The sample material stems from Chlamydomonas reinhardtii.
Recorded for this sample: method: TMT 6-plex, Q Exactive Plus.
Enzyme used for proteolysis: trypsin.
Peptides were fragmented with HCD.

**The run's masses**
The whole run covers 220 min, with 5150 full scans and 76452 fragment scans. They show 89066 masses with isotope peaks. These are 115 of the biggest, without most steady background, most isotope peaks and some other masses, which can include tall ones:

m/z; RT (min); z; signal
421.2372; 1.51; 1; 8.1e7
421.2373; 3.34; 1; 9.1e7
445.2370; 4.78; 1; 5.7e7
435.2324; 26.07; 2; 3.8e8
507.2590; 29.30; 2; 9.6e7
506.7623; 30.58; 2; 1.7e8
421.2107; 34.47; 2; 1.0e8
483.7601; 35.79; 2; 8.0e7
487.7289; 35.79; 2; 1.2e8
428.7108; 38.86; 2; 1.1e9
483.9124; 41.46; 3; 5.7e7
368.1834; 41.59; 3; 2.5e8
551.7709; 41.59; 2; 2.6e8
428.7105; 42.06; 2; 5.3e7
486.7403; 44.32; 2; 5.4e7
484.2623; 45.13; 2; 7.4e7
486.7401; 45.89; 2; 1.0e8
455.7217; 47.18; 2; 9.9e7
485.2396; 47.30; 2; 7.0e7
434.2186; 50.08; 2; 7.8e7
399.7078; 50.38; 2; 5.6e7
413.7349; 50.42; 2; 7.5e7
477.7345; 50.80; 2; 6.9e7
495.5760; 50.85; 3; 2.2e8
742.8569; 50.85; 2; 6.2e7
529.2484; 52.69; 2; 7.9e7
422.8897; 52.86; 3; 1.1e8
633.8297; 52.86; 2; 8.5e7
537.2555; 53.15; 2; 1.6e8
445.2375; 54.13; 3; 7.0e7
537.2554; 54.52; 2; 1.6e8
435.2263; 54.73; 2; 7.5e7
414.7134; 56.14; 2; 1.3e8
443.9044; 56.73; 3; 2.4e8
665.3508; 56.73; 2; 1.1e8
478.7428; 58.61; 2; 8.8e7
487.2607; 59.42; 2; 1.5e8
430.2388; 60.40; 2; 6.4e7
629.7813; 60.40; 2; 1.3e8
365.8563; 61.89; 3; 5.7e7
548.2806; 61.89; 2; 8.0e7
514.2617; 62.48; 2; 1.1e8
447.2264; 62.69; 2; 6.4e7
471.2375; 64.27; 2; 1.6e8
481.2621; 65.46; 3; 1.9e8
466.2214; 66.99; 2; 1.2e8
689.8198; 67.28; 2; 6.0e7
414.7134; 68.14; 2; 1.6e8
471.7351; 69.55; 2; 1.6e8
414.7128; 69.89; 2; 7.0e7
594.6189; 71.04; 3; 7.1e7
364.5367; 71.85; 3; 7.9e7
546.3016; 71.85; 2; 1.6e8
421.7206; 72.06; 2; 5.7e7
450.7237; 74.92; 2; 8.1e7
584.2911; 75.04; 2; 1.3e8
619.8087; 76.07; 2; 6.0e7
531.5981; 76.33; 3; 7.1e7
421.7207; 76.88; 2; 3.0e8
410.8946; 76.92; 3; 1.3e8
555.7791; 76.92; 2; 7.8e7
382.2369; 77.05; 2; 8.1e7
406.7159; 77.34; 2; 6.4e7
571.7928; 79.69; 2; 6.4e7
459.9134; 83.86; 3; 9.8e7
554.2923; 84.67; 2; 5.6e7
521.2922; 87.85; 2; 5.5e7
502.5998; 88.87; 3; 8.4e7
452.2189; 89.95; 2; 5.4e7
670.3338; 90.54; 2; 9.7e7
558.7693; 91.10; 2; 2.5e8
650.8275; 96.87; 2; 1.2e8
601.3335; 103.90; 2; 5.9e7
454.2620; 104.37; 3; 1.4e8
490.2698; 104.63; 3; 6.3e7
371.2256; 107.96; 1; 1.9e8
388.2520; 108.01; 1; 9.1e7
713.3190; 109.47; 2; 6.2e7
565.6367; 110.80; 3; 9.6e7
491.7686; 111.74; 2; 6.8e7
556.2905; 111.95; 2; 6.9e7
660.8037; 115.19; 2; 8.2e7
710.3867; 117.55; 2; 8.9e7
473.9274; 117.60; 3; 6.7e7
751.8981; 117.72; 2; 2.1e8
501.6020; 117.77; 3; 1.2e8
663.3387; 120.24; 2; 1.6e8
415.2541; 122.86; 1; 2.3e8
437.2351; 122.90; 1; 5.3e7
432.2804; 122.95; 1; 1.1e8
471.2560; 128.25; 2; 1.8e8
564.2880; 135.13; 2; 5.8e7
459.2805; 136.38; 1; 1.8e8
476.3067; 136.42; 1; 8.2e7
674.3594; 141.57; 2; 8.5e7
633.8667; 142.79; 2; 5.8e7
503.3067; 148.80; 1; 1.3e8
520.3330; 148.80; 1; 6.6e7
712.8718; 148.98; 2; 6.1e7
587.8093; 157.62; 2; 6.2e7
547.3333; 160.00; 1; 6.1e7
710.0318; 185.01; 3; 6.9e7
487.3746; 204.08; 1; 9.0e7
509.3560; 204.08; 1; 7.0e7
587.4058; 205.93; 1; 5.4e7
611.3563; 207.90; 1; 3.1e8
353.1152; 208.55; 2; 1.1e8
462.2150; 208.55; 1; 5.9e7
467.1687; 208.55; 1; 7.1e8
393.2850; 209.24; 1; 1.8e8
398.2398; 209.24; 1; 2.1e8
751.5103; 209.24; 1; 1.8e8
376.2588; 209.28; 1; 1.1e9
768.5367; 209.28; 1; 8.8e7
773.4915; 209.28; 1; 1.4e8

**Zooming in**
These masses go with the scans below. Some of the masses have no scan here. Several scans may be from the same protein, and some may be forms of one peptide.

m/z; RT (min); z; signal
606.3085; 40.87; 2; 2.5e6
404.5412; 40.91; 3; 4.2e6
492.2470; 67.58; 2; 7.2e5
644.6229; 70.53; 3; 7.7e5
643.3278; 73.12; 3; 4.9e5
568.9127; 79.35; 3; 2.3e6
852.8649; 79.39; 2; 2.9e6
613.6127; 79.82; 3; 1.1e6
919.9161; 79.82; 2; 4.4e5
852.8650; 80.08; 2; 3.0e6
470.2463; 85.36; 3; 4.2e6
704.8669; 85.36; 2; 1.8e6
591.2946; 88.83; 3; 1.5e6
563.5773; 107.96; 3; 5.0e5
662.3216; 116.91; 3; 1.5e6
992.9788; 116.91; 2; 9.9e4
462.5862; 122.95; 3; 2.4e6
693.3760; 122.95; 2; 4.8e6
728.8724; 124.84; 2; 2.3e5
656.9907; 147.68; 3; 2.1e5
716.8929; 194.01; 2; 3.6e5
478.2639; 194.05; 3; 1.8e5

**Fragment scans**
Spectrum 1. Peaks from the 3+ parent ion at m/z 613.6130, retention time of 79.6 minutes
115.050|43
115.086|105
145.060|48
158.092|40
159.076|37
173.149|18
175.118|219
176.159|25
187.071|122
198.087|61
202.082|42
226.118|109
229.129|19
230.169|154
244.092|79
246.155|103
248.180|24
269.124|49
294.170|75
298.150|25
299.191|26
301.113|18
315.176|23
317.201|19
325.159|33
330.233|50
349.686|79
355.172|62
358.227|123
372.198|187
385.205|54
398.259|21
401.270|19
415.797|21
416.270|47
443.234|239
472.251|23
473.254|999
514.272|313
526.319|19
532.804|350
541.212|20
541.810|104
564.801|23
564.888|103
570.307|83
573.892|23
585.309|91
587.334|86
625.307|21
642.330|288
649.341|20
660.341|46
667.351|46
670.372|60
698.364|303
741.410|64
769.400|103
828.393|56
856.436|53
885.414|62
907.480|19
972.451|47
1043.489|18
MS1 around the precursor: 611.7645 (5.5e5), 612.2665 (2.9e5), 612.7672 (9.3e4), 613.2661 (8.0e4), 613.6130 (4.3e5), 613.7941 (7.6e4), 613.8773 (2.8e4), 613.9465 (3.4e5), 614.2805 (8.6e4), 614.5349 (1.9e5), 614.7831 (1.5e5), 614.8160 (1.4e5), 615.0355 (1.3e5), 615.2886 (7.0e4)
Putative peptide: (tmt)-QDPQASGGEGAAAGS(ph)AR, 0.99
Explained peaks: 115.050: internal-GG, 145.060: internal-SG, 158.092: y1-NH3, 159.076: internal-AS, 175.118: y1, 187.071: internal-GE, 202.082: internal-SGG, 226.118: internal-PQ, 229.129: y2-NH3, 230.169: whole tag, 244.092: internal-GGE, 246.155: y2, 301.113: internal-GGEG, 315.176: y3-H3PO4, 330.233: a1, 358.227: b1, 372.198: y4-H3PO4, 443.234: y5-H3PO4, 473.254: b2, 514.272: y6-H3PO4, 541.212: y5, 570.307: b3, 585.309: y7-H3PO4, 642.330: y8-H3PO4, 670.372: a4, 698.364: b4, 741.410: a5, 769.400: b5, 828.393: y10-H3PO4, 856.436: b6, 885.414: y11-H3PO4, 972.451: y12-H3PO4, 1043.489: y13-H3PO4

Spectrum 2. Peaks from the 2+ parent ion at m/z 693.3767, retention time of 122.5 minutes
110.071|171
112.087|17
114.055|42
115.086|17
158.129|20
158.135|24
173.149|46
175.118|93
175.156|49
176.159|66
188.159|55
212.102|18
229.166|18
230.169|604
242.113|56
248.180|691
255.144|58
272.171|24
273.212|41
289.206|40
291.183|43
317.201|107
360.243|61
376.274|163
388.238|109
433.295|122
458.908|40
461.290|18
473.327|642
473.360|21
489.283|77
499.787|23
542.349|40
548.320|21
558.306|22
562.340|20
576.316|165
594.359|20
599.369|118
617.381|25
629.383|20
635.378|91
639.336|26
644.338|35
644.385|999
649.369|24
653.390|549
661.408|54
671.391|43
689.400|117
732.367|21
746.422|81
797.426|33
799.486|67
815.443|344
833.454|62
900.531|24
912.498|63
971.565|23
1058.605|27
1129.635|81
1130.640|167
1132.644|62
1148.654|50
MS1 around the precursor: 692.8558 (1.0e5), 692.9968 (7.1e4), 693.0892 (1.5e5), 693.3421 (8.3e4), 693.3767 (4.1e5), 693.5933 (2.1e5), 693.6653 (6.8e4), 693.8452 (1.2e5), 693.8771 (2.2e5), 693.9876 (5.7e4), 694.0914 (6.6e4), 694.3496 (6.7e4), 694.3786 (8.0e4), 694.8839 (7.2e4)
Putative peptide: (tmt)-SATSLGS(ph)PK(tmt), 0.99
Explained peaks: 230.169: whole tag, 289.206: a1, 317.201: b1, 360.243: a2, 376.274: y1, 388.238: b2, 461.290: a3, 473.327: y2, 489.283: b3, 542.349: y3-H3PO4, 548.320: a4, 558.306: b4-H2O, 576.316: b4, 599.369: y4-H3PO4, 644.385: precursor-H3PO4++, 661.408: a5, 671.391: b5-H2O, 689.400: b5, 746.422: b6, 799.486: y6-H3PO4, 815.443: b7-H3PO4, 900.531: y7-H3PO4, 912.498: b8-H3PO4, 971.565: y8-H3PO4

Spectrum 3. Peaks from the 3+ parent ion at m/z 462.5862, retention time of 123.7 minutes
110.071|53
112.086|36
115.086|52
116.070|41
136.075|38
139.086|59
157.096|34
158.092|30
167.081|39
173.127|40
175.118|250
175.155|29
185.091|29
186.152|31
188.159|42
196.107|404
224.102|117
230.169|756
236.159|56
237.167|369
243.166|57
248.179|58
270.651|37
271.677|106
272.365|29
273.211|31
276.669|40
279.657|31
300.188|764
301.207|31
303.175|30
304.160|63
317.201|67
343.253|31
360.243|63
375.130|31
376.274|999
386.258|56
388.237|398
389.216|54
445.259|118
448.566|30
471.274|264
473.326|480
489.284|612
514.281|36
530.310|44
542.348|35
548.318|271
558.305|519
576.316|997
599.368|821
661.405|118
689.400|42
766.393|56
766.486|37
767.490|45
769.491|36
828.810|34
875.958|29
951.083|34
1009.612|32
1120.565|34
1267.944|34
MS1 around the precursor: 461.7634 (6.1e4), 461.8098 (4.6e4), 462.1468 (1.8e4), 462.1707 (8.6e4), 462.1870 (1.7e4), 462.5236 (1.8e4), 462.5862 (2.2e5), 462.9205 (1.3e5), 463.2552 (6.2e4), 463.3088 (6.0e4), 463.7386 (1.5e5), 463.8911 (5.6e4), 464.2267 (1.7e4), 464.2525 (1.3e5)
Same neutral mass as scan 2, in a different charge state. Recurring here: that scan's b1, b2, b3, b4, b5, y1 and y2.
Putative peptide: (tmt)-SATSLGS(ph)PK(tmt), 0.99
Explained peaks: 230.169: whole tag, 237.167: y2++, 271.677: y3-H3PO4++, 300.188: y4-H3PO4++, 317.201: b1, 360.243: a2, 376.274: y1, 388.237: b2, 471.274: b3-H2O, 473.326: y2, 489.284: b3, 542.348: y3-H3PO4, 548.318: a4, 558.305: b4-H2O, 576.316: b4, 599.368: y4-H3PO4, 661.405: a5, 689.400: b5

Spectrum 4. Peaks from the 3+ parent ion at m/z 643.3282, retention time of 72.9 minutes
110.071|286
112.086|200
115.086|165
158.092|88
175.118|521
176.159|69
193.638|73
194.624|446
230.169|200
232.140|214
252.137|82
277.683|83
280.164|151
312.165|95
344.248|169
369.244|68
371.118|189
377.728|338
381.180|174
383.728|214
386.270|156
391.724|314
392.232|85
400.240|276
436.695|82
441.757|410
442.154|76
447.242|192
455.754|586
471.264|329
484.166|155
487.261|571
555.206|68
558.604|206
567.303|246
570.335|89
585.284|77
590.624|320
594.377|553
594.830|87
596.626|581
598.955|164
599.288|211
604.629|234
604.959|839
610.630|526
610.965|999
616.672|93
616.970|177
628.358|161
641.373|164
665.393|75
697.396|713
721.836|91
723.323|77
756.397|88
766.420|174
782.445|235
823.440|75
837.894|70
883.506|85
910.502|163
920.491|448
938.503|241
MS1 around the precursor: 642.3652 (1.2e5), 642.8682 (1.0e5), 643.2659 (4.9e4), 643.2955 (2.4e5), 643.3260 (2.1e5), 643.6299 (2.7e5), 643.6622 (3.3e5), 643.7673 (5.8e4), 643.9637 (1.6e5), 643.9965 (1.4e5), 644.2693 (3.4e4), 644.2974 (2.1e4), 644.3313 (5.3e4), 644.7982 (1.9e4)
Putative peptide: (tmt)-RTGTHQPGS(ph)PLPSQR, 0.99
Explained peaks: 110.071: immonium H, 112.086: immonium R-NH3, 158.092: y1-NH3, 175.118: y1, 193.638: b1++, 230.169: whole tag, 386.270: b1, 391.724: b5++, 447.242: b6-NH3++, 455.754: b6++, 487.261: y4, 567.303: b9-H3PO4++, 628.358: b4-NH3, 697.396: y6, 766.420: y7-H3PO4, 782.445: b5, 823.440: y8-H3PO4, 910.502: b6, 920.491: y9-H3PO4

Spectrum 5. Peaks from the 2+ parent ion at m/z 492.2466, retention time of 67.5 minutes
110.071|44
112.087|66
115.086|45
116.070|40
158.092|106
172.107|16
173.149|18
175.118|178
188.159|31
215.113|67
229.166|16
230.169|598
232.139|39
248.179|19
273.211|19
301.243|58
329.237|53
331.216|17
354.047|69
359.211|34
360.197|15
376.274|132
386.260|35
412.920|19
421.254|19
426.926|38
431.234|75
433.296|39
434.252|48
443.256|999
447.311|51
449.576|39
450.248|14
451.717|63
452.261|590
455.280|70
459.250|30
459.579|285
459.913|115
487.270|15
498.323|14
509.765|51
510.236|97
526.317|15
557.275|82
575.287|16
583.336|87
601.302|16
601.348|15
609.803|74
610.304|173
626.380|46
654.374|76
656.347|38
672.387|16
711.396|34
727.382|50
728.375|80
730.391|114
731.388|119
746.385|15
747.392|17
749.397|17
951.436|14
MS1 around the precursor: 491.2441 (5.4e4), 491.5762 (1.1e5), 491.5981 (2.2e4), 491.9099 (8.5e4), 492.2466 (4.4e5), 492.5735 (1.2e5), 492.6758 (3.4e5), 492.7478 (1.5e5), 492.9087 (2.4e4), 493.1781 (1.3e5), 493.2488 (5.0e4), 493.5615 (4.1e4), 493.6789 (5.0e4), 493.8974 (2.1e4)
Putative peptide: (tmt)-VGS(ph)AGAGR, 0.95
Explained peaks: 112.087: immonium R-NH3, 158.092: y1-NH3, 175.118: y1, 215.113: y2-NH3, 230.169: whole tag, 232.139: y2, 301.243: a1, 329.237: b1, 360.197: y4, 386.260: b2, 431.234: y5, 443.256: precursor-H3PO4++, 455.280: b3-H3PO4, 526.317: b4-H3PO4, 557.275: y7-H3PO4, 583.336: b5-H3PO4, 654.374: b6-H3PO4, 711.396: b7-H3PO4

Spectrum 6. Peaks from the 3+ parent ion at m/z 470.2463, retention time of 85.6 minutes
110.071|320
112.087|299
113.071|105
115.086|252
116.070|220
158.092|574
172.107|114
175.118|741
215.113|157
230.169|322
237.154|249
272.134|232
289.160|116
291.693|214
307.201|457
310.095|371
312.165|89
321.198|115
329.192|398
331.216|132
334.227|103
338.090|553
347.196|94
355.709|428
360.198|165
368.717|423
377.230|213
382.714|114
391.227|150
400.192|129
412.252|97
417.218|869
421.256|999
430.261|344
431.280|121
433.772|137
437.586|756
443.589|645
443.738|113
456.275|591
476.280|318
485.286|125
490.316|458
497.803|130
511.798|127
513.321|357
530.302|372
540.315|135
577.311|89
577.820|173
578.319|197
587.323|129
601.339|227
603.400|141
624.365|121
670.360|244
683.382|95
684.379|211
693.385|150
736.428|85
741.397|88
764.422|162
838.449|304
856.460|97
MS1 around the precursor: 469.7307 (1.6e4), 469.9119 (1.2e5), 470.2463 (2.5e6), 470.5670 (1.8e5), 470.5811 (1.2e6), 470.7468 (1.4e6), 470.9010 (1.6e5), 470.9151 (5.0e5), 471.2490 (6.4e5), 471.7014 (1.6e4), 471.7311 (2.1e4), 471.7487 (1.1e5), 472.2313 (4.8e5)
Putative peptide: (tmt)-SRPAS(ph)ALGAGGR, 0.99
Explained peaks: 112.087: immonium R-NH3, 158.092: y1-NH3, 175.118: y1, 215.113: y2-NH3, 230.169: whole tag, 237.154: b2++, 272.134: y3-NH3, 289.160: y3, 321.198: b4++, 355.709: b5-H3PO4++, 360.198: y4, 391.227: b6-H3PO4++, 400.192: y5-NH3, 417.218: y5, 437.586: precursor-H3PO4+++, 456.275: b2-NH3, 476.280: b8-H3PO4++, 511.798: b9-H3PO4++, 530.302: y6, 601.339: y7, 624.365: b4-NH3, 670.360: y8-H3PO4, 741.397: y9-H3PO4, 838.449: y10-H3PO4

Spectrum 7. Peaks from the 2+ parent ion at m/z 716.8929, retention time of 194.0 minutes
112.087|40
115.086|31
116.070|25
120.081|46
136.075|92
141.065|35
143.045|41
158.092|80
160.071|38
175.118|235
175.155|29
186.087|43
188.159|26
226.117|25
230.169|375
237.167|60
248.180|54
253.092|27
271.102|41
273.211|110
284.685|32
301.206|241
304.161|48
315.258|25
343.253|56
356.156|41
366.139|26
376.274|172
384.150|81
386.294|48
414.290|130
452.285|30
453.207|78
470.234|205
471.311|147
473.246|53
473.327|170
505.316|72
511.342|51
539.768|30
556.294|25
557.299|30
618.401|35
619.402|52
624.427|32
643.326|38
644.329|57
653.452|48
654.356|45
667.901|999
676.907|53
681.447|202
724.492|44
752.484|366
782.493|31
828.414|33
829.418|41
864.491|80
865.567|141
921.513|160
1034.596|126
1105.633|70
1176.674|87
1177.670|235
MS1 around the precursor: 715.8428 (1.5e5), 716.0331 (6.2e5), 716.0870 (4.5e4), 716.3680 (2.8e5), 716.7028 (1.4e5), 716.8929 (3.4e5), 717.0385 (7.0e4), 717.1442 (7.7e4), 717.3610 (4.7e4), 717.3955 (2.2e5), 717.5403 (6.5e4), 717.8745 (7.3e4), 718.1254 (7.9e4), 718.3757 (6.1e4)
Putative peptide: (tmt)-ALGPLAIPS(ph)ER, 0.99
Explained peaks: 112.087: immonium R-NH3, 158.092: y1-NH3, 175.118: y1, 230.169: whole tag, 273.211: a1, 301.206: b1, 304.161: y2, 386.294: a2, 414.290: b2, 470.234: y4-H3PO4, 471.311: b3, 653.452: a5, 654.356: y6-H3PO4, 667.901: precursor-H3PO4++, 681.447: b5, 724.492: a6, 752.484: b6, 864.491: y8-H3PO4, 865.567: b7, 921.513: y9-H3PO4, 1034.596: y10-H3PO4

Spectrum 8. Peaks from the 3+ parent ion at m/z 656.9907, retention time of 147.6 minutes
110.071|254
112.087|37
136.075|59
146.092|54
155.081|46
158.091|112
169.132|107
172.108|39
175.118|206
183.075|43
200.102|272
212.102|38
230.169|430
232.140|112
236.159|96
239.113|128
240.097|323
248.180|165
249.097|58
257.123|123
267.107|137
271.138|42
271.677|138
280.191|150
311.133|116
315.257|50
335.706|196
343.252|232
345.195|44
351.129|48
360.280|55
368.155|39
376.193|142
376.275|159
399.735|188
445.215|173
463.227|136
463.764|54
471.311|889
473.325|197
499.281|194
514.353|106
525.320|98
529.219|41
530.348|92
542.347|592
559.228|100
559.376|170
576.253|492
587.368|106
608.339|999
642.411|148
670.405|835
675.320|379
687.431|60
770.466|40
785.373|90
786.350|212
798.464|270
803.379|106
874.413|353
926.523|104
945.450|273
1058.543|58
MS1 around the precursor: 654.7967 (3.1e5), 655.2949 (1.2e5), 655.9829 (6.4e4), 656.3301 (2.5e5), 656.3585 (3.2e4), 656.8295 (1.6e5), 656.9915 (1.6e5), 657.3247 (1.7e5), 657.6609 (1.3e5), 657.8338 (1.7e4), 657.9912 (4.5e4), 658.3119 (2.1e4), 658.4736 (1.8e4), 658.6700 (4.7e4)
Putative peptide: (tmt)-LQAQQQAAQVMS(ph)GSGR, 0.98
Explained peaks: 112.087: immonium R-NH3, 158.091: y1-NH3, 172.108: internal-QA-CO, 175.118: y1, 200.102: internal-QA, 230.169: whole tag, 232.140: y2, 257.123: internal-QQ, 271.138: internal-QAA, 315.257: a1, 343.252: b1, 376.193: y4, 445.215: y5-H3PO4, 471.311: b2, 514.353: a3, 525.320: b3-NH3, 542.347: b3, 576.253: y6-H3PO4, 642.411: a4, 670.405: b4, 675.320: y7-H3PO4, 770.466: a5, 798.464: b5, 803.379: y8-H3PO4, 874.413: y9-H3PO4, 926.523: b6, 945.450: y10-H3PO4

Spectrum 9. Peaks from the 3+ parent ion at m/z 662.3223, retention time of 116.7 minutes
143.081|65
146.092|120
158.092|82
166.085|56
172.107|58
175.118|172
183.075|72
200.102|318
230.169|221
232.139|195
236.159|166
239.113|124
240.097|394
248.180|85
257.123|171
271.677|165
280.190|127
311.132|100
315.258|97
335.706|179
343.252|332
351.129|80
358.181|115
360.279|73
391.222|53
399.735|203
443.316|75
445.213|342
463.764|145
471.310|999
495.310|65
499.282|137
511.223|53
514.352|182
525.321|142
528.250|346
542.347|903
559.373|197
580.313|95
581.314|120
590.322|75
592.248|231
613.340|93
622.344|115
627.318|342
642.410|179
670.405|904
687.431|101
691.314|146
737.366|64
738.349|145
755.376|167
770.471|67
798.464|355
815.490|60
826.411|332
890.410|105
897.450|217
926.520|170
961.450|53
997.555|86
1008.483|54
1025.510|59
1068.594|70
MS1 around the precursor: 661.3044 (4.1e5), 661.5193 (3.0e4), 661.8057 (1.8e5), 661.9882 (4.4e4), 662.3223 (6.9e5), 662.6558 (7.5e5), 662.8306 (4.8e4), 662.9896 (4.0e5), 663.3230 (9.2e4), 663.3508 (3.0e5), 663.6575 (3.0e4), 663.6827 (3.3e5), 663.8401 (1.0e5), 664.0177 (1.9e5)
Relative to scan 8, the neutral mass is about 15.99 Da heavier. Shared peaks include that scan's b1, b2, b3, b4, b5, b6, y1 and y2.
Putative peptide: (tmt)-LQAQQQAAQVM(ox)SGS(ph)GR, 0.90; else (tmt)-LQAQQQAAQVM(ox)S(ph)GSGR, 0.10
Too few site-determining ions to place the modification firmly.
Explained peaks, assuming the first: 143.081: internal-AA, 158.092: y1-NH3, 172.107: internal-QA-CO, 175.118: y1, 200.102: internal-QA, 230.169: whole tag, 232.139: y2, 257.123: internal-QQ, 315.258: a1, 343.252: b1, 358.181: y4-H3PO4, 443.316: a2, 445.213: y5-H3PO4, 471.310: b2, 514.352: a3, 525.321: b3-NH3, 542.347: b3, 592.248: y6-H3PO4, 642.410: a4, 670.405: b4, 691.314: y7-H3PO4, 770.471: a5, 798.464: b5, 890.410: y9-H3PO4, 926.520: b6, 961.450: y10-H3PO4, 997.555: b7, 1068.594: b8

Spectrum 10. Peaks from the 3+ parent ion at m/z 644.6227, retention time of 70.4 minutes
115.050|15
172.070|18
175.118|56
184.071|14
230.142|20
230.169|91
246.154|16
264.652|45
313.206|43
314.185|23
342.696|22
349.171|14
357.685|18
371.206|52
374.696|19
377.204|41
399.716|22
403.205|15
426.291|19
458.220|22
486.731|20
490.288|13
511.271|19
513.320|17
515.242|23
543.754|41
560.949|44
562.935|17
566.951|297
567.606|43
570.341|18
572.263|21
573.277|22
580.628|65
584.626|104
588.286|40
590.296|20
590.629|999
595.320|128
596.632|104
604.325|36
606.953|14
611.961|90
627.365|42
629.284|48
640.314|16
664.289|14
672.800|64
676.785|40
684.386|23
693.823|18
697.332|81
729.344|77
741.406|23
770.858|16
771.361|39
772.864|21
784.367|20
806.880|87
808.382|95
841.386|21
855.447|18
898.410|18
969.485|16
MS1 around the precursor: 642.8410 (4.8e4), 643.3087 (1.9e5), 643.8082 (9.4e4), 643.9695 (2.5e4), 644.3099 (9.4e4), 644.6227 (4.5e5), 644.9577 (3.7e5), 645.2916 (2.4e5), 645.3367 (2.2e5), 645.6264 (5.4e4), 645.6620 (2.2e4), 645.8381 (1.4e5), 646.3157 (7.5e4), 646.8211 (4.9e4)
Putative peptide: (tmt)-M(ox)LSGGGGGGGGSGES(ph)GRRA, 0.85; else (tmt)-M(ox)LSGGGGGGGGS(ph)GESGRRA, 0.10
Too few site-determining ions to place the modification firmly.
Explained peaks, assuming the first: 230.142: y4++, 230.169: whole tag, 246.154: y2, 264.652: y5-H3PO4++, 357.685: y7-H3PO4++, 377.204: b1, 426.291: b2-CH4SO, 458.220: y10-H3PO4++, 486.731: y11-H3PO4++, 490.288: b2, 513.320: b3-CH4SO, 515.242: y12-H3PO4++, 543.754: y13-H3PO4++, 570.341: b4-CH4SO, 572.263: y14-H3PO4++, 611.961: precursor-H3PO4+++, 627.365: b5-CH4SO, 629.284: y16-H3PO4++, 672.800: y17-H3PO4++, 684.386: b6-CH4SO, 729.344: y18-H3PO4++, 741.406: b7-CH4SO, 855.447: b9-CH4SO

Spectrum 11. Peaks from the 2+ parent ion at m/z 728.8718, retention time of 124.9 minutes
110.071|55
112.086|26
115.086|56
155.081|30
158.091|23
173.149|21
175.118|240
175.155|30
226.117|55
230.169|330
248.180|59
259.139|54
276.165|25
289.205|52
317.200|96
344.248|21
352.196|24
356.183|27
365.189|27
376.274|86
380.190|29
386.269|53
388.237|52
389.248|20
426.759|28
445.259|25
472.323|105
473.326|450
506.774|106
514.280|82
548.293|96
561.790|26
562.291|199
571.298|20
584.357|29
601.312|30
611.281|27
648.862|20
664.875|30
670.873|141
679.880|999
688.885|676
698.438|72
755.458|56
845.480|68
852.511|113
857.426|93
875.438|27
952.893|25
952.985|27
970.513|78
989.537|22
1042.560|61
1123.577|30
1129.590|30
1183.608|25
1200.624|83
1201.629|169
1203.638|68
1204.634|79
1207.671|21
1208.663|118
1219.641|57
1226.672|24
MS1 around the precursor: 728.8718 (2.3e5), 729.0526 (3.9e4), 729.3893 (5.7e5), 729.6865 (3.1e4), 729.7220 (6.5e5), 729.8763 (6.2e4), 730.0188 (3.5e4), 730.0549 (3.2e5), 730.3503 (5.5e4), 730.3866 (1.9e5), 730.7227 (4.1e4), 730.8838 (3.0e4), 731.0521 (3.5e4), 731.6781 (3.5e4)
Putative peptide: (tmt)-SAGS(ph)SQQLLTR, 0.98
Explained peaks: 112.086: immonium R-NH3, 158.091: y1-NH3, 175.118: y1, 230.169: whole tag, 259.139: y2-NH3, 276.165: y2, 289.205: a1, 317.200: b1, 388.237: b2, 389.248: y3, 445.259: b3, 514.280: b4-H3PO4, 601.312: b5-H3PO4, 679.880: precursor-H3PO4++, 845.480: y7, 857.426: b7-H3PO4, 970.513: b8-H3PO4, 1042.560: y10-H3PO4

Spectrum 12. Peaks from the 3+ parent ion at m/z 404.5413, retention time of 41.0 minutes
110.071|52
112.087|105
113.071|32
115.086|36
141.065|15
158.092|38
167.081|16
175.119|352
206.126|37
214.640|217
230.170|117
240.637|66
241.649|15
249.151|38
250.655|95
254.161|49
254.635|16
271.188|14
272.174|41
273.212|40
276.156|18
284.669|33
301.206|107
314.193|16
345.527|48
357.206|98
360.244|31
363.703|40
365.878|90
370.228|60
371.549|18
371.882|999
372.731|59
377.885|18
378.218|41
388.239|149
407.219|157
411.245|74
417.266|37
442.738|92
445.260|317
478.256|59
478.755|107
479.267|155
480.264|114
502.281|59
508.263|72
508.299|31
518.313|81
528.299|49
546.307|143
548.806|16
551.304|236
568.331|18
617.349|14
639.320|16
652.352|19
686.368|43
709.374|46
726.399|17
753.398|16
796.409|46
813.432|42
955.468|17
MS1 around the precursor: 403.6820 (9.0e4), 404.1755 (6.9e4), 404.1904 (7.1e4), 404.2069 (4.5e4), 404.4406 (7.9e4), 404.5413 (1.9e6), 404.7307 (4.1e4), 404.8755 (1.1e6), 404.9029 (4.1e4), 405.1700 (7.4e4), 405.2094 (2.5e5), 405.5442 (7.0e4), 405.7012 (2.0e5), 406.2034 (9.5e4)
Putative peptide: (tmt)-ASGTAS(ph)PRR, 0.95
Explained peaks: 112.087: immonium R-NH3, 158.092: y1-NH3, 175.119: y1, 206.126: y3-NH3++, 214.640: y3++, 230.170: whole tag, 249.151: y4-H3PO4++, 254.161: internal-PR, 273.212: a1, 284.669: y5-H3PO4++, 301.206: b1, 314.193: y2-NH3, 360.244: a2, 363.703: y7-H3PO4++, 370.228: b2-H2O, 371.882: precursor-H3PO4+++, 388.239: b2, 407.219: y8-H3PO4++, 411.245: y3-NH3, 417.266: a3, 445.260: b3, 518.313: a4, 528.299: b4-H2O, 546.307: b4, 568.331: y5-H3PO4, 617.349: b5, 686.368: b6-H3PO4, 726.399: y7-H3PO4, 813.432: y8-H3PO4

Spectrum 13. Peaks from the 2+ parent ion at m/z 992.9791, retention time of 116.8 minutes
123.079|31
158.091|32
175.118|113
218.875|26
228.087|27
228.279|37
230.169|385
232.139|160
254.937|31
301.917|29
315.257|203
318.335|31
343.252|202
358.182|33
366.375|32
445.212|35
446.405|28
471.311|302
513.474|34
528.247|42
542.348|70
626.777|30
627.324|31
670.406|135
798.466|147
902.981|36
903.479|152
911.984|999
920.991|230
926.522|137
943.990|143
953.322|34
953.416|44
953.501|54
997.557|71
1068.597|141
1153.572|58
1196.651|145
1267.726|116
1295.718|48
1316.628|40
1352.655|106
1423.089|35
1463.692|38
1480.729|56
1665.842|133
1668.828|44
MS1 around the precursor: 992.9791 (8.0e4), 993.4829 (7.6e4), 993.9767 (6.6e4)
Same neutral mass as scan 9, at another charge and at about the same time. Recurring here: scan 9's b3, b4, b5, b6, b7, b8, y1 and y2.
Putative peptide: (tmt)-LQAQQQAAQVM(ox)SGS(ph)GR, 0.85; else (tmt)-LQAQQQAAQVM(ox)S(ph)GSGR, 0.15
Too few site-determining ions to place the modification firmly.
Explained peaks, assuming the first: 158.091: y1-NH3, 175.118: y1, 230.169: whole tag, 232.139: y2, 315.257: a1, 343.252: b1, 358.182: y4-H3PO4, 445.212: y5-H3PO4, 471.311: b2, 542.348: b3, 670.406: b4, 798.466: b5, 926.522: b6, 943.990: precursor-H3PO4++, 997.557: b7, 1068.597: b8, 1196.651: b9, 1267.726: a10, 1295.718: b10

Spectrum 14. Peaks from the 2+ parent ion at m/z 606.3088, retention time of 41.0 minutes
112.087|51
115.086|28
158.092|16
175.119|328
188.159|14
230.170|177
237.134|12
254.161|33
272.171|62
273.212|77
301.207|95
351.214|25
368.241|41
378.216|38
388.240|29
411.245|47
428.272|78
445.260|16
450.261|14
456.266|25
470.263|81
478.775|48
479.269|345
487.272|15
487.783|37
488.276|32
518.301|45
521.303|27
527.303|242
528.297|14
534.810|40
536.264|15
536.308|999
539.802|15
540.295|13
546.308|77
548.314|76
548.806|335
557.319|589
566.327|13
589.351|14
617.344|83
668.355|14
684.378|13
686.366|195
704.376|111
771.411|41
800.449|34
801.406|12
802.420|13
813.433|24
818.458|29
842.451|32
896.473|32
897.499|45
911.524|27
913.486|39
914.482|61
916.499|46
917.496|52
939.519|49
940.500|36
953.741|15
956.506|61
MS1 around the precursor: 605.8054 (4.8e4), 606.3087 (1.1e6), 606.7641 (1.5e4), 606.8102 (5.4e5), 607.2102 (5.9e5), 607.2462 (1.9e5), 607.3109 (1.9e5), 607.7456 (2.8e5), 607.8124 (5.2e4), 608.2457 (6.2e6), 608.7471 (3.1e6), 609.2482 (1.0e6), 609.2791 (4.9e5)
Same neutral mass as scan 12, in a different charge state and at about the same time. The peaks in common include that scan's b1, b2, b3, b4, b5 and y1.
Putative peptide: (tmt)-ASGTAS(ph)PRR, 0.95
Explained peaks: 112.087: immonium R-NH3, 158.092: y1-NH3, 175.119: y1, 230.170: whole tag, 273.212: a1, 301.207: b1, 388.240: b2, 411.245: y3-NH3, 428.272: y3, 445.260: b3, 470.263: b8-H3PO4++, 528.297: b4-H2O, 546.308: b4, 557.319: precursor-H3PO4++, 589.351: a5, 617.344: b5, 686.366: b6-H3PO4, 813.433: y8-H3PO4, 939.519: b8-H3PO4

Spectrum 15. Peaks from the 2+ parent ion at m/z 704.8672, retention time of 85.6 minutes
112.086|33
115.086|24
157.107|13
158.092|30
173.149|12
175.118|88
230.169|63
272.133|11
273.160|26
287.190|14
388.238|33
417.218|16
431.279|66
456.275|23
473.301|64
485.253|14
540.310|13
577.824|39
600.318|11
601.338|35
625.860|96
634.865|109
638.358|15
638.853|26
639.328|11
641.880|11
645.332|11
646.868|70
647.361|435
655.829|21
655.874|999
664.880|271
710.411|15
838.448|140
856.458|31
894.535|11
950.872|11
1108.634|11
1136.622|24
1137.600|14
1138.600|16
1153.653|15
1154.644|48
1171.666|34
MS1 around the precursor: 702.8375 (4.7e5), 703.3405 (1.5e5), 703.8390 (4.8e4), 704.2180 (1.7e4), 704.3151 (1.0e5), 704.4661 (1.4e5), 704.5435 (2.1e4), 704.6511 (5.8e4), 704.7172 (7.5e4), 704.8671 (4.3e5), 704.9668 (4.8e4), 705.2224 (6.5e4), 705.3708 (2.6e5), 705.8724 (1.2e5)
Same neutral mass as scan 6, at another charge and at about the same time. Recurring here: that scan's y1, y5 and y7.
Putative peptide: (tmt)-SRPAS(ph)ALGAGGR, 0.90
Explained peaks: 112.086: immonium R-NH3, 157.107: y1-H2O, 158.092: y1-NH3, 175.118: y1, 230.169: whole tag, 272.133: y3-NH3, 417.218: y5, 456.275: b2-NH3, 473.301: b2, 540.310: b10-H3PO4++, 601.338: y7, 655.874: precursor-H3PO4++, 710.411: b5-H3PO4, 838.448: y10-H3PO4, 894.535: b7-H3PO4, 1136.622: b11-H3PO4

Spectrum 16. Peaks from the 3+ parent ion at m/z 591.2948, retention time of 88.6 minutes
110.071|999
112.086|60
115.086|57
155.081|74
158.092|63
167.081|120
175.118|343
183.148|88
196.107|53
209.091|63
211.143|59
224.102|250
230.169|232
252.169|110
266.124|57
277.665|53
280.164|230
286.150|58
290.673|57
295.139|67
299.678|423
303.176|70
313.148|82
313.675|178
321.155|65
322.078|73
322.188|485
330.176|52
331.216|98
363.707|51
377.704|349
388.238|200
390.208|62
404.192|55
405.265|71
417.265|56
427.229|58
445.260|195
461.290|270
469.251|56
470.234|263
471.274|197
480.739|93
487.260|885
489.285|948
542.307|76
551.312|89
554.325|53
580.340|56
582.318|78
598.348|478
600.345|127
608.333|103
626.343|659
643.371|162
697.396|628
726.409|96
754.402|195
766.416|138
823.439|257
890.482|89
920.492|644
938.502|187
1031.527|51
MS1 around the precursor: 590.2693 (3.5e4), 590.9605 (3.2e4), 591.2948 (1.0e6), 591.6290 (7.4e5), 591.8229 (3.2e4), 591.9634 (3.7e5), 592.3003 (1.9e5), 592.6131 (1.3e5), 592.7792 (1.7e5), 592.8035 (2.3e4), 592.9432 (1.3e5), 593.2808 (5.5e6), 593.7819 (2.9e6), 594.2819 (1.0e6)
Against scan 4, this peptide measures about 156.10 Da lighter. Recurring here: scan 4's y1, y4 and y6. Shifted by that mass, divided by the ion's charge: that scan's b5 to 626.343 (b4 here), b5++ to 313.675 (b4++ here), b6 to 754.402 (b5 here), b6++ to 377.704 (b5++ here).
Putative peptide: (tmt)-TGTHQPGS(ph)PLPSQR, 0.99
Explained peaks: 110.071: immonium H, 112.086: immonium R-NH3, 155.081: internal-PG, 158.092: y1-NH3, 175.118: y1, 183.148: internal-PL-CO, 211.143: internal-PL, 230.169: whole tag, 266.124: internal-HQ, 286.150: y2-NH3, 295.139: internal-PSQ-H2O, 303.176: y2, 313.148: internal-PSQ, 313.675: b4++, 322.078: internal-PGS(ph), 331.216: b1, 377.704: b5++, 388.238: b2, 390.208: y3, 461.290: a3, 469.251: y4-H2O, 470.234: y4-NH3, 471.274: b3-H2O, 487.260: y4, 489.285: b3, 598.348: a4, 600.345: y5, 608.333: b4-H2O, 626.343: b4, 697.396: y6, 726.409: a5, 754.402: b5, 766.416: y7-H3PO4, 823.439: y8-H3PO4, 920.492: y9-H3PO4

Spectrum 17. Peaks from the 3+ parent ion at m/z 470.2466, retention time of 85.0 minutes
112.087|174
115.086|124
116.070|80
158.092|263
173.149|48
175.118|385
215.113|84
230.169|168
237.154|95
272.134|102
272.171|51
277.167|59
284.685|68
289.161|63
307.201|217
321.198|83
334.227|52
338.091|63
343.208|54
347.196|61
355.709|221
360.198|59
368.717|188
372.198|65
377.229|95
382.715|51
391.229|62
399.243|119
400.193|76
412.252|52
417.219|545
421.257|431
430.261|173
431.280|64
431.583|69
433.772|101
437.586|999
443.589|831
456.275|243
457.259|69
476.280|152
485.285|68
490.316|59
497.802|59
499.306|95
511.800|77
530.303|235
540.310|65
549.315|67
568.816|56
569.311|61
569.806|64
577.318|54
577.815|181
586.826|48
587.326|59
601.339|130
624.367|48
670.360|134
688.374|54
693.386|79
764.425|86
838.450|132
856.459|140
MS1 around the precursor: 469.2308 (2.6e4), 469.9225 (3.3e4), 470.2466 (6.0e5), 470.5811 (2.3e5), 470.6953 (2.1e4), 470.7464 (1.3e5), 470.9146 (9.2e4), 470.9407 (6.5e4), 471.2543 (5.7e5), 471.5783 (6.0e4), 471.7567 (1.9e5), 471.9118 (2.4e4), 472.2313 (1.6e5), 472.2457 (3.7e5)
Same precursor as scan 6. Shared peaks include scan 6's b2++, b4++, y1, y3, y4, y5, y6 and y7.
Putative peptide: (tmt)-SRPAS(ph)ALGAGGR, 0.99
Explained peaks: 112.087: immonium R-NH3, 158.092: y1-NH3, 175.118: y1, 215.113: y2-NH3, 230.169: whole tag, 237.154: b2++, 272.134: y3-NH3, 277.167: b3-NH3++, 289.161: y3, 321.198: b4++, 355.709: b5-H3PO4++, 360.198: y4, 391.229: b6-H3PO4++, 400.193: y5-NH3, 417.219: y5, 437.586: precursor-H3PO4+++, 456.275: b2-NH3, 476.280: b8-H3PO4++, 511.800: b9-H3PO4++, 530.303: y6, 540.310: b10-H3PO4++, 568.816: b11-H3PO4++, 601.339: y7, 624.367: b4-NH3, 670.360: y8-H3PO4, 838.450: y10-H3PO4

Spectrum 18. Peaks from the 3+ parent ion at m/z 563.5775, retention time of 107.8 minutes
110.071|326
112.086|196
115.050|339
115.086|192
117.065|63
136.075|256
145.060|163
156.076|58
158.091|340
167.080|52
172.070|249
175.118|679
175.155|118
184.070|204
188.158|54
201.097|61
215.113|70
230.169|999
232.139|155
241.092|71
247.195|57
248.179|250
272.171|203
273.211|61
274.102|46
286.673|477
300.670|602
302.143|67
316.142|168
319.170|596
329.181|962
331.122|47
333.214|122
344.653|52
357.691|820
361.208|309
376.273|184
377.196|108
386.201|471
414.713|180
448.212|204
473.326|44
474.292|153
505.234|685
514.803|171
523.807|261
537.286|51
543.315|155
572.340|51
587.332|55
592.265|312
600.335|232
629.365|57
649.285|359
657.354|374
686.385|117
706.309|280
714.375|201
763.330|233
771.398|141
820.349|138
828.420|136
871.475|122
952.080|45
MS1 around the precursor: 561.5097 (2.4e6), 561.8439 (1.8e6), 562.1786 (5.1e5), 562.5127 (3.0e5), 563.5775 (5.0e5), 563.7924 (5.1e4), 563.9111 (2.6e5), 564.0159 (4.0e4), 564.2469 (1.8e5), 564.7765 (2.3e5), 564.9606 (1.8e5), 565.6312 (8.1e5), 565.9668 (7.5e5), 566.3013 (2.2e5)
Putative peptide: (tmt)-MLS(ph)GGGGGGGGSGESGR, 0.90
Explained peaks: 112.086: immonium R-NH3, 115.050: internal-GG, 117.065: internal-GS-CO, 145.060: internal-GS, 158.091: y1-NH3, 172.070: internal-GGG, 175.118: y1, 215.113: y2-NH3, 230.169: whole tag, 232.139: y2, 274.102: internal-SGE, 302.143: y3-NH3, 316.142: y7-H2O++, 319.170: y3, 331.122: internal-GSGE, 333.214: a1, 344.653: y8-H2O++, 361.208: b1, 448.212: y4, 474.292: b2, 505.234: y5, 543.315: b3-H3PO4, 592.265: y6, 600.335: b4-H3PO4, 649.285: y7, 657.354: b5-H3PO4, 706.309: y8, 714.375: b6-H3PO4, 763.330: y9, 771.398: b7-H3PO4, 820.349: y10, 828.420: b8-H3PO4

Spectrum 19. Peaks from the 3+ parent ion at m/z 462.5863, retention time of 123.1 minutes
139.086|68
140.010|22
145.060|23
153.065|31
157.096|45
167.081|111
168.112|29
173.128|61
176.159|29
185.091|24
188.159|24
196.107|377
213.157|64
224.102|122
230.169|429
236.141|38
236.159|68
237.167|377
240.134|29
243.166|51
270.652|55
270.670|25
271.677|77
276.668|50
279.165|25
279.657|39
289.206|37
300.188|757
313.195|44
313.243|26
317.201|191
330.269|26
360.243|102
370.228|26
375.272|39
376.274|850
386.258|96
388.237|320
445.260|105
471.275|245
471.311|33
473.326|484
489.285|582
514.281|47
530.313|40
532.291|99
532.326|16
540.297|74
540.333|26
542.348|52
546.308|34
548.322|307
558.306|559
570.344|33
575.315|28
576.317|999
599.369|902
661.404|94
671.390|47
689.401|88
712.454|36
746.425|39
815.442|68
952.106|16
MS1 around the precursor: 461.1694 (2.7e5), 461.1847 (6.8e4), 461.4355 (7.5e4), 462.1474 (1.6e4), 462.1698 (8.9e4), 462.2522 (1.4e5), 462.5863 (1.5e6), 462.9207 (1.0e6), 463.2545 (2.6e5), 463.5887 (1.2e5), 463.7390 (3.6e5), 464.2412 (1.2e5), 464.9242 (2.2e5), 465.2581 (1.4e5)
The same precursor as scan 3. Recurring here: scan 3's b1, b2, b3, b4, b5, y1, y2 and y2++.
Putative peptide: (tmt)-SATSLGS(ph)PK(tmt), 0.99
Explained peaks: 230.169: whole tag, 237.167: y2++, 271.677: y3-H3PO4++, 289.206: a1, 300.188: y4-H3PO4++, 317.201: b1, 360.243: a2, 370.228: b2-H2O, 376.274: y1, 388.237: b2, 471.275: b3-H2O, 473.326: y2, 489.285: b3, 542.348: y3-H3PO4, 548.322: a4, 558.306: b4-H2O, 576.317: b4, 599.369: y4-H3PO4, 661.404: a5, 671.390: b5-H2O, 689.401: b5, 712.454: y5-H3PO4, 746.425: b6, 815.442: b7-H3PO4

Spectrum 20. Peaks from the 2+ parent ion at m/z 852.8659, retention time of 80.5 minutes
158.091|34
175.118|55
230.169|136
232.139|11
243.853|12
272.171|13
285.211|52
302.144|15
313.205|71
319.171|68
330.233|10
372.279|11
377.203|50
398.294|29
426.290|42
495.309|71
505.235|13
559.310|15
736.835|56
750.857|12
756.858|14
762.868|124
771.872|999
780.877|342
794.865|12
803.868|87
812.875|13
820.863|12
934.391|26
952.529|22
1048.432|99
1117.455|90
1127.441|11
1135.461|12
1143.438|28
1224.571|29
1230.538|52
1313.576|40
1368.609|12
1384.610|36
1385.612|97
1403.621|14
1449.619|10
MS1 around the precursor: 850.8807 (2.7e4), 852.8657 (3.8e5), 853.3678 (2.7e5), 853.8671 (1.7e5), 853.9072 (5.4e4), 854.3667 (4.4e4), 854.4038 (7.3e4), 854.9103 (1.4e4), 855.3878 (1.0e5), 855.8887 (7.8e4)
Relative to scan 18, this peptide measures about 16.01 Da heavier. Shared peaks include scan 18's y1, y2, y3 and y5.
Putative peptide: (tmt)-M(ox)LS(ph)GGGGGGGGSGESGR, 0.99
Explained peaks: 158.091: y1-NH3, 175.118: y1, 230.169: whole tag, 232.139: y2, 302.144: y3-NH3, 319.171: y3, 377.203: b1, 426.290: b2-CH4SO, 505.235: y5, 559.310: b3-H3PO4, 803.868: precursor-H3PO4++, 820.863: precursor-CH4SO++, 934.391: y12, 1048.432: y14, 1117.455: y15-H3PO4, 1230.538: y16-H3PO4

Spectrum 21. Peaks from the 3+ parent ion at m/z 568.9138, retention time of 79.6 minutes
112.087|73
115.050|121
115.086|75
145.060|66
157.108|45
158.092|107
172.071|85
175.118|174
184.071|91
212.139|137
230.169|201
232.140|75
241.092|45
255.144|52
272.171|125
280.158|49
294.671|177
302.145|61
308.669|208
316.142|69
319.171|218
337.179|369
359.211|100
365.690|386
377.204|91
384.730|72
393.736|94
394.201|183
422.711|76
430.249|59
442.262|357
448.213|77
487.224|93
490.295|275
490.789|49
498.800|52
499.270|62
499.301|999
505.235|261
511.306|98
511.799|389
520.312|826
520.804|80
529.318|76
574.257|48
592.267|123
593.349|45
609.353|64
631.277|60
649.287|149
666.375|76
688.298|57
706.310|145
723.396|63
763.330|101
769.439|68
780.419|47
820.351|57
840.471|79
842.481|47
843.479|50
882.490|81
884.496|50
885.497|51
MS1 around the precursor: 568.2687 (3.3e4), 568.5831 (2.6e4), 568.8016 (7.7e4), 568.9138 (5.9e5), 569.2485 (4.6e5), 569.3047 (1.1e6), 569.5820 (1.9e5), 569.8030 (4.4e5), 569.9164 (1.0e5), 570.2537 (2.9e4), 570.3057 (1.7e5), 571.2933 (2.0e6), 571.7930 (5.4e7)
Same neutral mass as scan 20, at another charge. The peaks in common include scan 20's b1, y1, y2, y3 and y5.
Putative peptide: (tmt)-M(ox)LS(ph)GGGGGGGGSGESGR, 0.99
Explained peaks: 112.087: immonium R-NH3, 157.108: y1-H2O, 158.092: y1-NH3, 172.071: internal-GGG, 175.118: y1, 230.169: whole tag, 232.140: y2, 302.145: y3-NH3, 316.142: y7-H2O++, 319.171: y3, 377.204: b1, 448.213: y4, 487.224: y5-H2O, 505.235: y5, 574.257: y6-H2O, 592.267: y6, 631.277: y7-H2O, 649.287: y7, 688.298: y8-H2O, 706.310: y8, 763.330: y9, 820.351: y10

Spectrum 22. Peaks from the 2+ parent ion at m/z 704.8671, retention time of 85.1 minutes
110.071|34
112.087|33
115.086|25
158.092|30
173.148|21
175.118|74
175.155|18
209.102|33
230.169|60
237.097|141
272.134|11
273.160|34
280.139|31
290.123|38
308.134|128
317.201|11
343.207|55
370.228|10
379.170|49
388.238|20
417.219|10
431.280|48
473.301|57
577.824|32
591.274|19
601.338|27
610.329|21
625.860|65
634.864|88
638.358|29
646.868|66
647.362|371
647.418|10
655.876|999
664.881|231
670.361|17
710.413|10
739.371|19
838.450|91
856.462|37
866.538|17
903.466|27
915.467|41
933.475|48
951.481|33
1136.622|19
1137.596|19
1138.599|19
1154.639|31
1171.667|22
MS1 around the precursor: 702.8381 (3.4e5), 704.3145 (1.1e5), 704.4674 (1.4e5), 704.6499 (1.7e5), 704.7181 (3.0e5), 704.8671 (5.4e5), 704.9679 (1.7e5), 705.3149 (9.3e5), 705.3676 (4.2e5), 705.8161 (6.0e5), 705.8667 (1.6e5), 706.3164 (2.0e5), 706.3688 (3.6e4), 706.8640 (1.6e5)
Same precursor as scan 15. Recurring here: scan 15's b2, y1, y5 and y7.
Putative peptide: (tmt)-SRPAS(ph)ALGAGGR, 0.99
Explained peaks: 112.087: immonium R-NH3, 158.092: y1-NH3, 175.118: y1, 230.169: whole tag, 272.134: y3-NH3, 317.201: b1, 417.219: y5, 473.301: b2, 601.338: y7, 655.876: precursor-H3PO4++, 670.361: y8-H3PO4, 710.413: b5-H3PO4, 838.450: y10-H3PO4, 1136.622: b11-H3PO4

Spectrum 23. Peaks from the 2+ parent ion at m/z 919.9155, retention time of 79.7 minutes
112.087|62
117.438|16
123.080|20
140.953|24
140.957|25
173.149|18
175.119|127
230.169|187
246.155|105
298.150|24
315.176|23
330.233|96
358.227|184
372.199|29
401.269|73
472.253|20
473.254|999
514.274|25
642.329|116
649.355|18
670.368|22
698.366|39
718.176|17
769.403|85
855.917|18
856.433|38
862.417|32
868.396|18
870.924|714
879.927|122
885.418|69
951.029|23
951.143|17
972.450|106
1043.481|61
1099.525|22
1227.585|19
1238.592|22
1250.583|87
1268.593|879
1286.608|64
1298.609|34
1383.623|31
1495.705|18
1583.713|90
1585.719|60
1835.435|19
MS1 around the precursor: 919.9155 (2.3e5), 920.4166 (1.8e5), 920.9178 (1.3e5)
The same neutral mass as scan 1, at another charge and at about the same time. Shared peaks include that scan's b1, b2, b4, b5, b6, y1 and y2.
Putative peptide: (tmt)-QDPQASGGEGAAAGS(ph)AR, 0.99
Explained peaks: 112.087: immonium R-NH3, 175.119: y1, 230.169: whole tag, 246.155: y2, 315.176: y3-H3PO4, 330.233: a1, 358.227: b1, 372.199: y4-H3PO4, 473.254: b2, 514.274: y6-H3PO4, 642.329: y8-H3PO4, 670.368: a4, 698.366: b4, 769.403: b5, 856.433: b6, 870.924: precursor-H3PO4++, 885.418: y11-H3PO4, 972.450: y12-H3PO4, 1043.481: y13-H3PO4, 1099.525: b9, 1227.585: b11, 1268.593: y15-H3PO4, 1298.609: b12, 1383.623: y16-H3PO4, 1495.705: b15-H3PO4

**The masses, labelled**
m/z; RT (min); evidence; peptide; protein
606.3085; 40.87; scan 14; (tmt)-ASGTAS(ph)PRR; Uncharacterized protein (A0A2K3DH26)
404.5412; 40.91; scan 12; (tmt)-ASGTAS(ph)PRR; Uncharacterized protein (A0A2K3DH26)
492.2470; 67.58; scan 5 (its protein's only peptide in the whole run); (tmt)-VGS(ph)AGAGR; Uncharacterized protein (A0A2K3E6T8) (rests on one peptide)
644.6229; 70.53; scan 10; (tmt)-M(ox)LSGGGGGGGGSGES(ph)GRRA (site uncertain); Uncharacterized protein (A0A2K3DH26)
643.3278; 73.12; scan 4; (tmt)-RTGTHQPGS(ph)PLPSQR; Uncharacterized protein (A0A2K3DH26)
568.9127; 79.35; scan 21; (tmt)-M(ox)LS(ph)GGGGGGGGSGESGR; Uncharacterized protein (A0A2K3DH26)
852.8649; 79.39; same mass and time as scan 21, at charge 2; (tmt)-M(ox)LS(ph)GGGGGGGGSGESGR; Uncharacterized protein (A0A2K3DH26)
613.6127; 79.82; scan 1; (tmt)-QDPQASGGEGAAAGS(ph)AR; Uncharacterized protein (A0A2K3DH26)
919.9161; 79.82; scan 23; (tmt)-QDPQASGGEGAAAGS(ph)AR; Uncharacterized protein (A0A2K3DH26)
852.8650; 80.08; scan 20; (tmt)-M(ox)LS(ph)GGGGGGGGSGESGR; Uncharacterized protein (A0A2K3DH26)
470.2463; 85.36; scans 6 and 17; (tmt)-SRPAS(ph)ALGAGGR; Uncharacterized protein (A0A2K3DH26)
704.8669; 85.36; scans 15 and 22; (tmt)-SRPAS(ph)ALGAGGR; Uncharacterized protein (A0A2K3DH26)
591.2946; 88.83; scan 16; (tmt)-TGTHQPGS(ph)PLPSQR; Uncharacterized protein (A0A2K3DH26)
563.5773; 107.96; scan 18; (tmt)-MLS(ph)GGGGGGGGSGESGR; Uncharacterized protein (A0A2K3DH26)
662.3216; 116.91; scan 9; (tmt)-LQAQQQAAQVM(ox)SGS(ph)GR (site uncertain); Uncharacterized protein (A0A2K3DH26)
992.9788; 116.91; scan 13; (tmt)-LQAQQQAAQVM(ox)SGS(ph)GR (site uncertain); Uncharacterized protein (A0A2K3DH26)
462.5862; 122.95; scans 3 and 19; (tmt)-SATSLGS(ph)PK(tmt); Uncharacterized protein (A0A2K3DH26)
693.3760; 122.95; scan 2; (tmt)-SATSLGS(ph)PK(tmt); Uncharacterized protein (A0A2K3DH26)
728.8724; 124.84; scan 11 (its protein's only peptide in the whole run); (tmt)-SAGS(ph)SQQLLTR; Transcription elongation factor (A8J1C2) (rests on one peptide)
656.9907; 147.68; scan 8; (tmt)-LQAQQQAAQVMS(ph)GSGR; Uncharacterized protein (A0A2K3DH26)
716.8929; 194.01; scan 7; (tmt)-ALGPLAIPS(ph)ER; Uncharacterized protein (A0A2K3DH26)
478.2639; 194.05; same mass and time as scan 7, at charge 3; (tmt)-ALGPLAIPS(ph)ER; Uncharacterized protein (A0A2K3DH26)

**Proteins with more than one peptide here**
- Scans 1, 2, 3, 4, 6, 7, 8, 9, 10, 12, 13, 14, 15, 16, 17, 18, 19, 20, 21, 22 and 23: 10 peptides of Uncharacterized protein (CHLRE_08g369250v5, A0A2K3DH26). These scans cover residues 86-120, 266-276, 366-382, 641-649 and 754-788 of its 788 residues.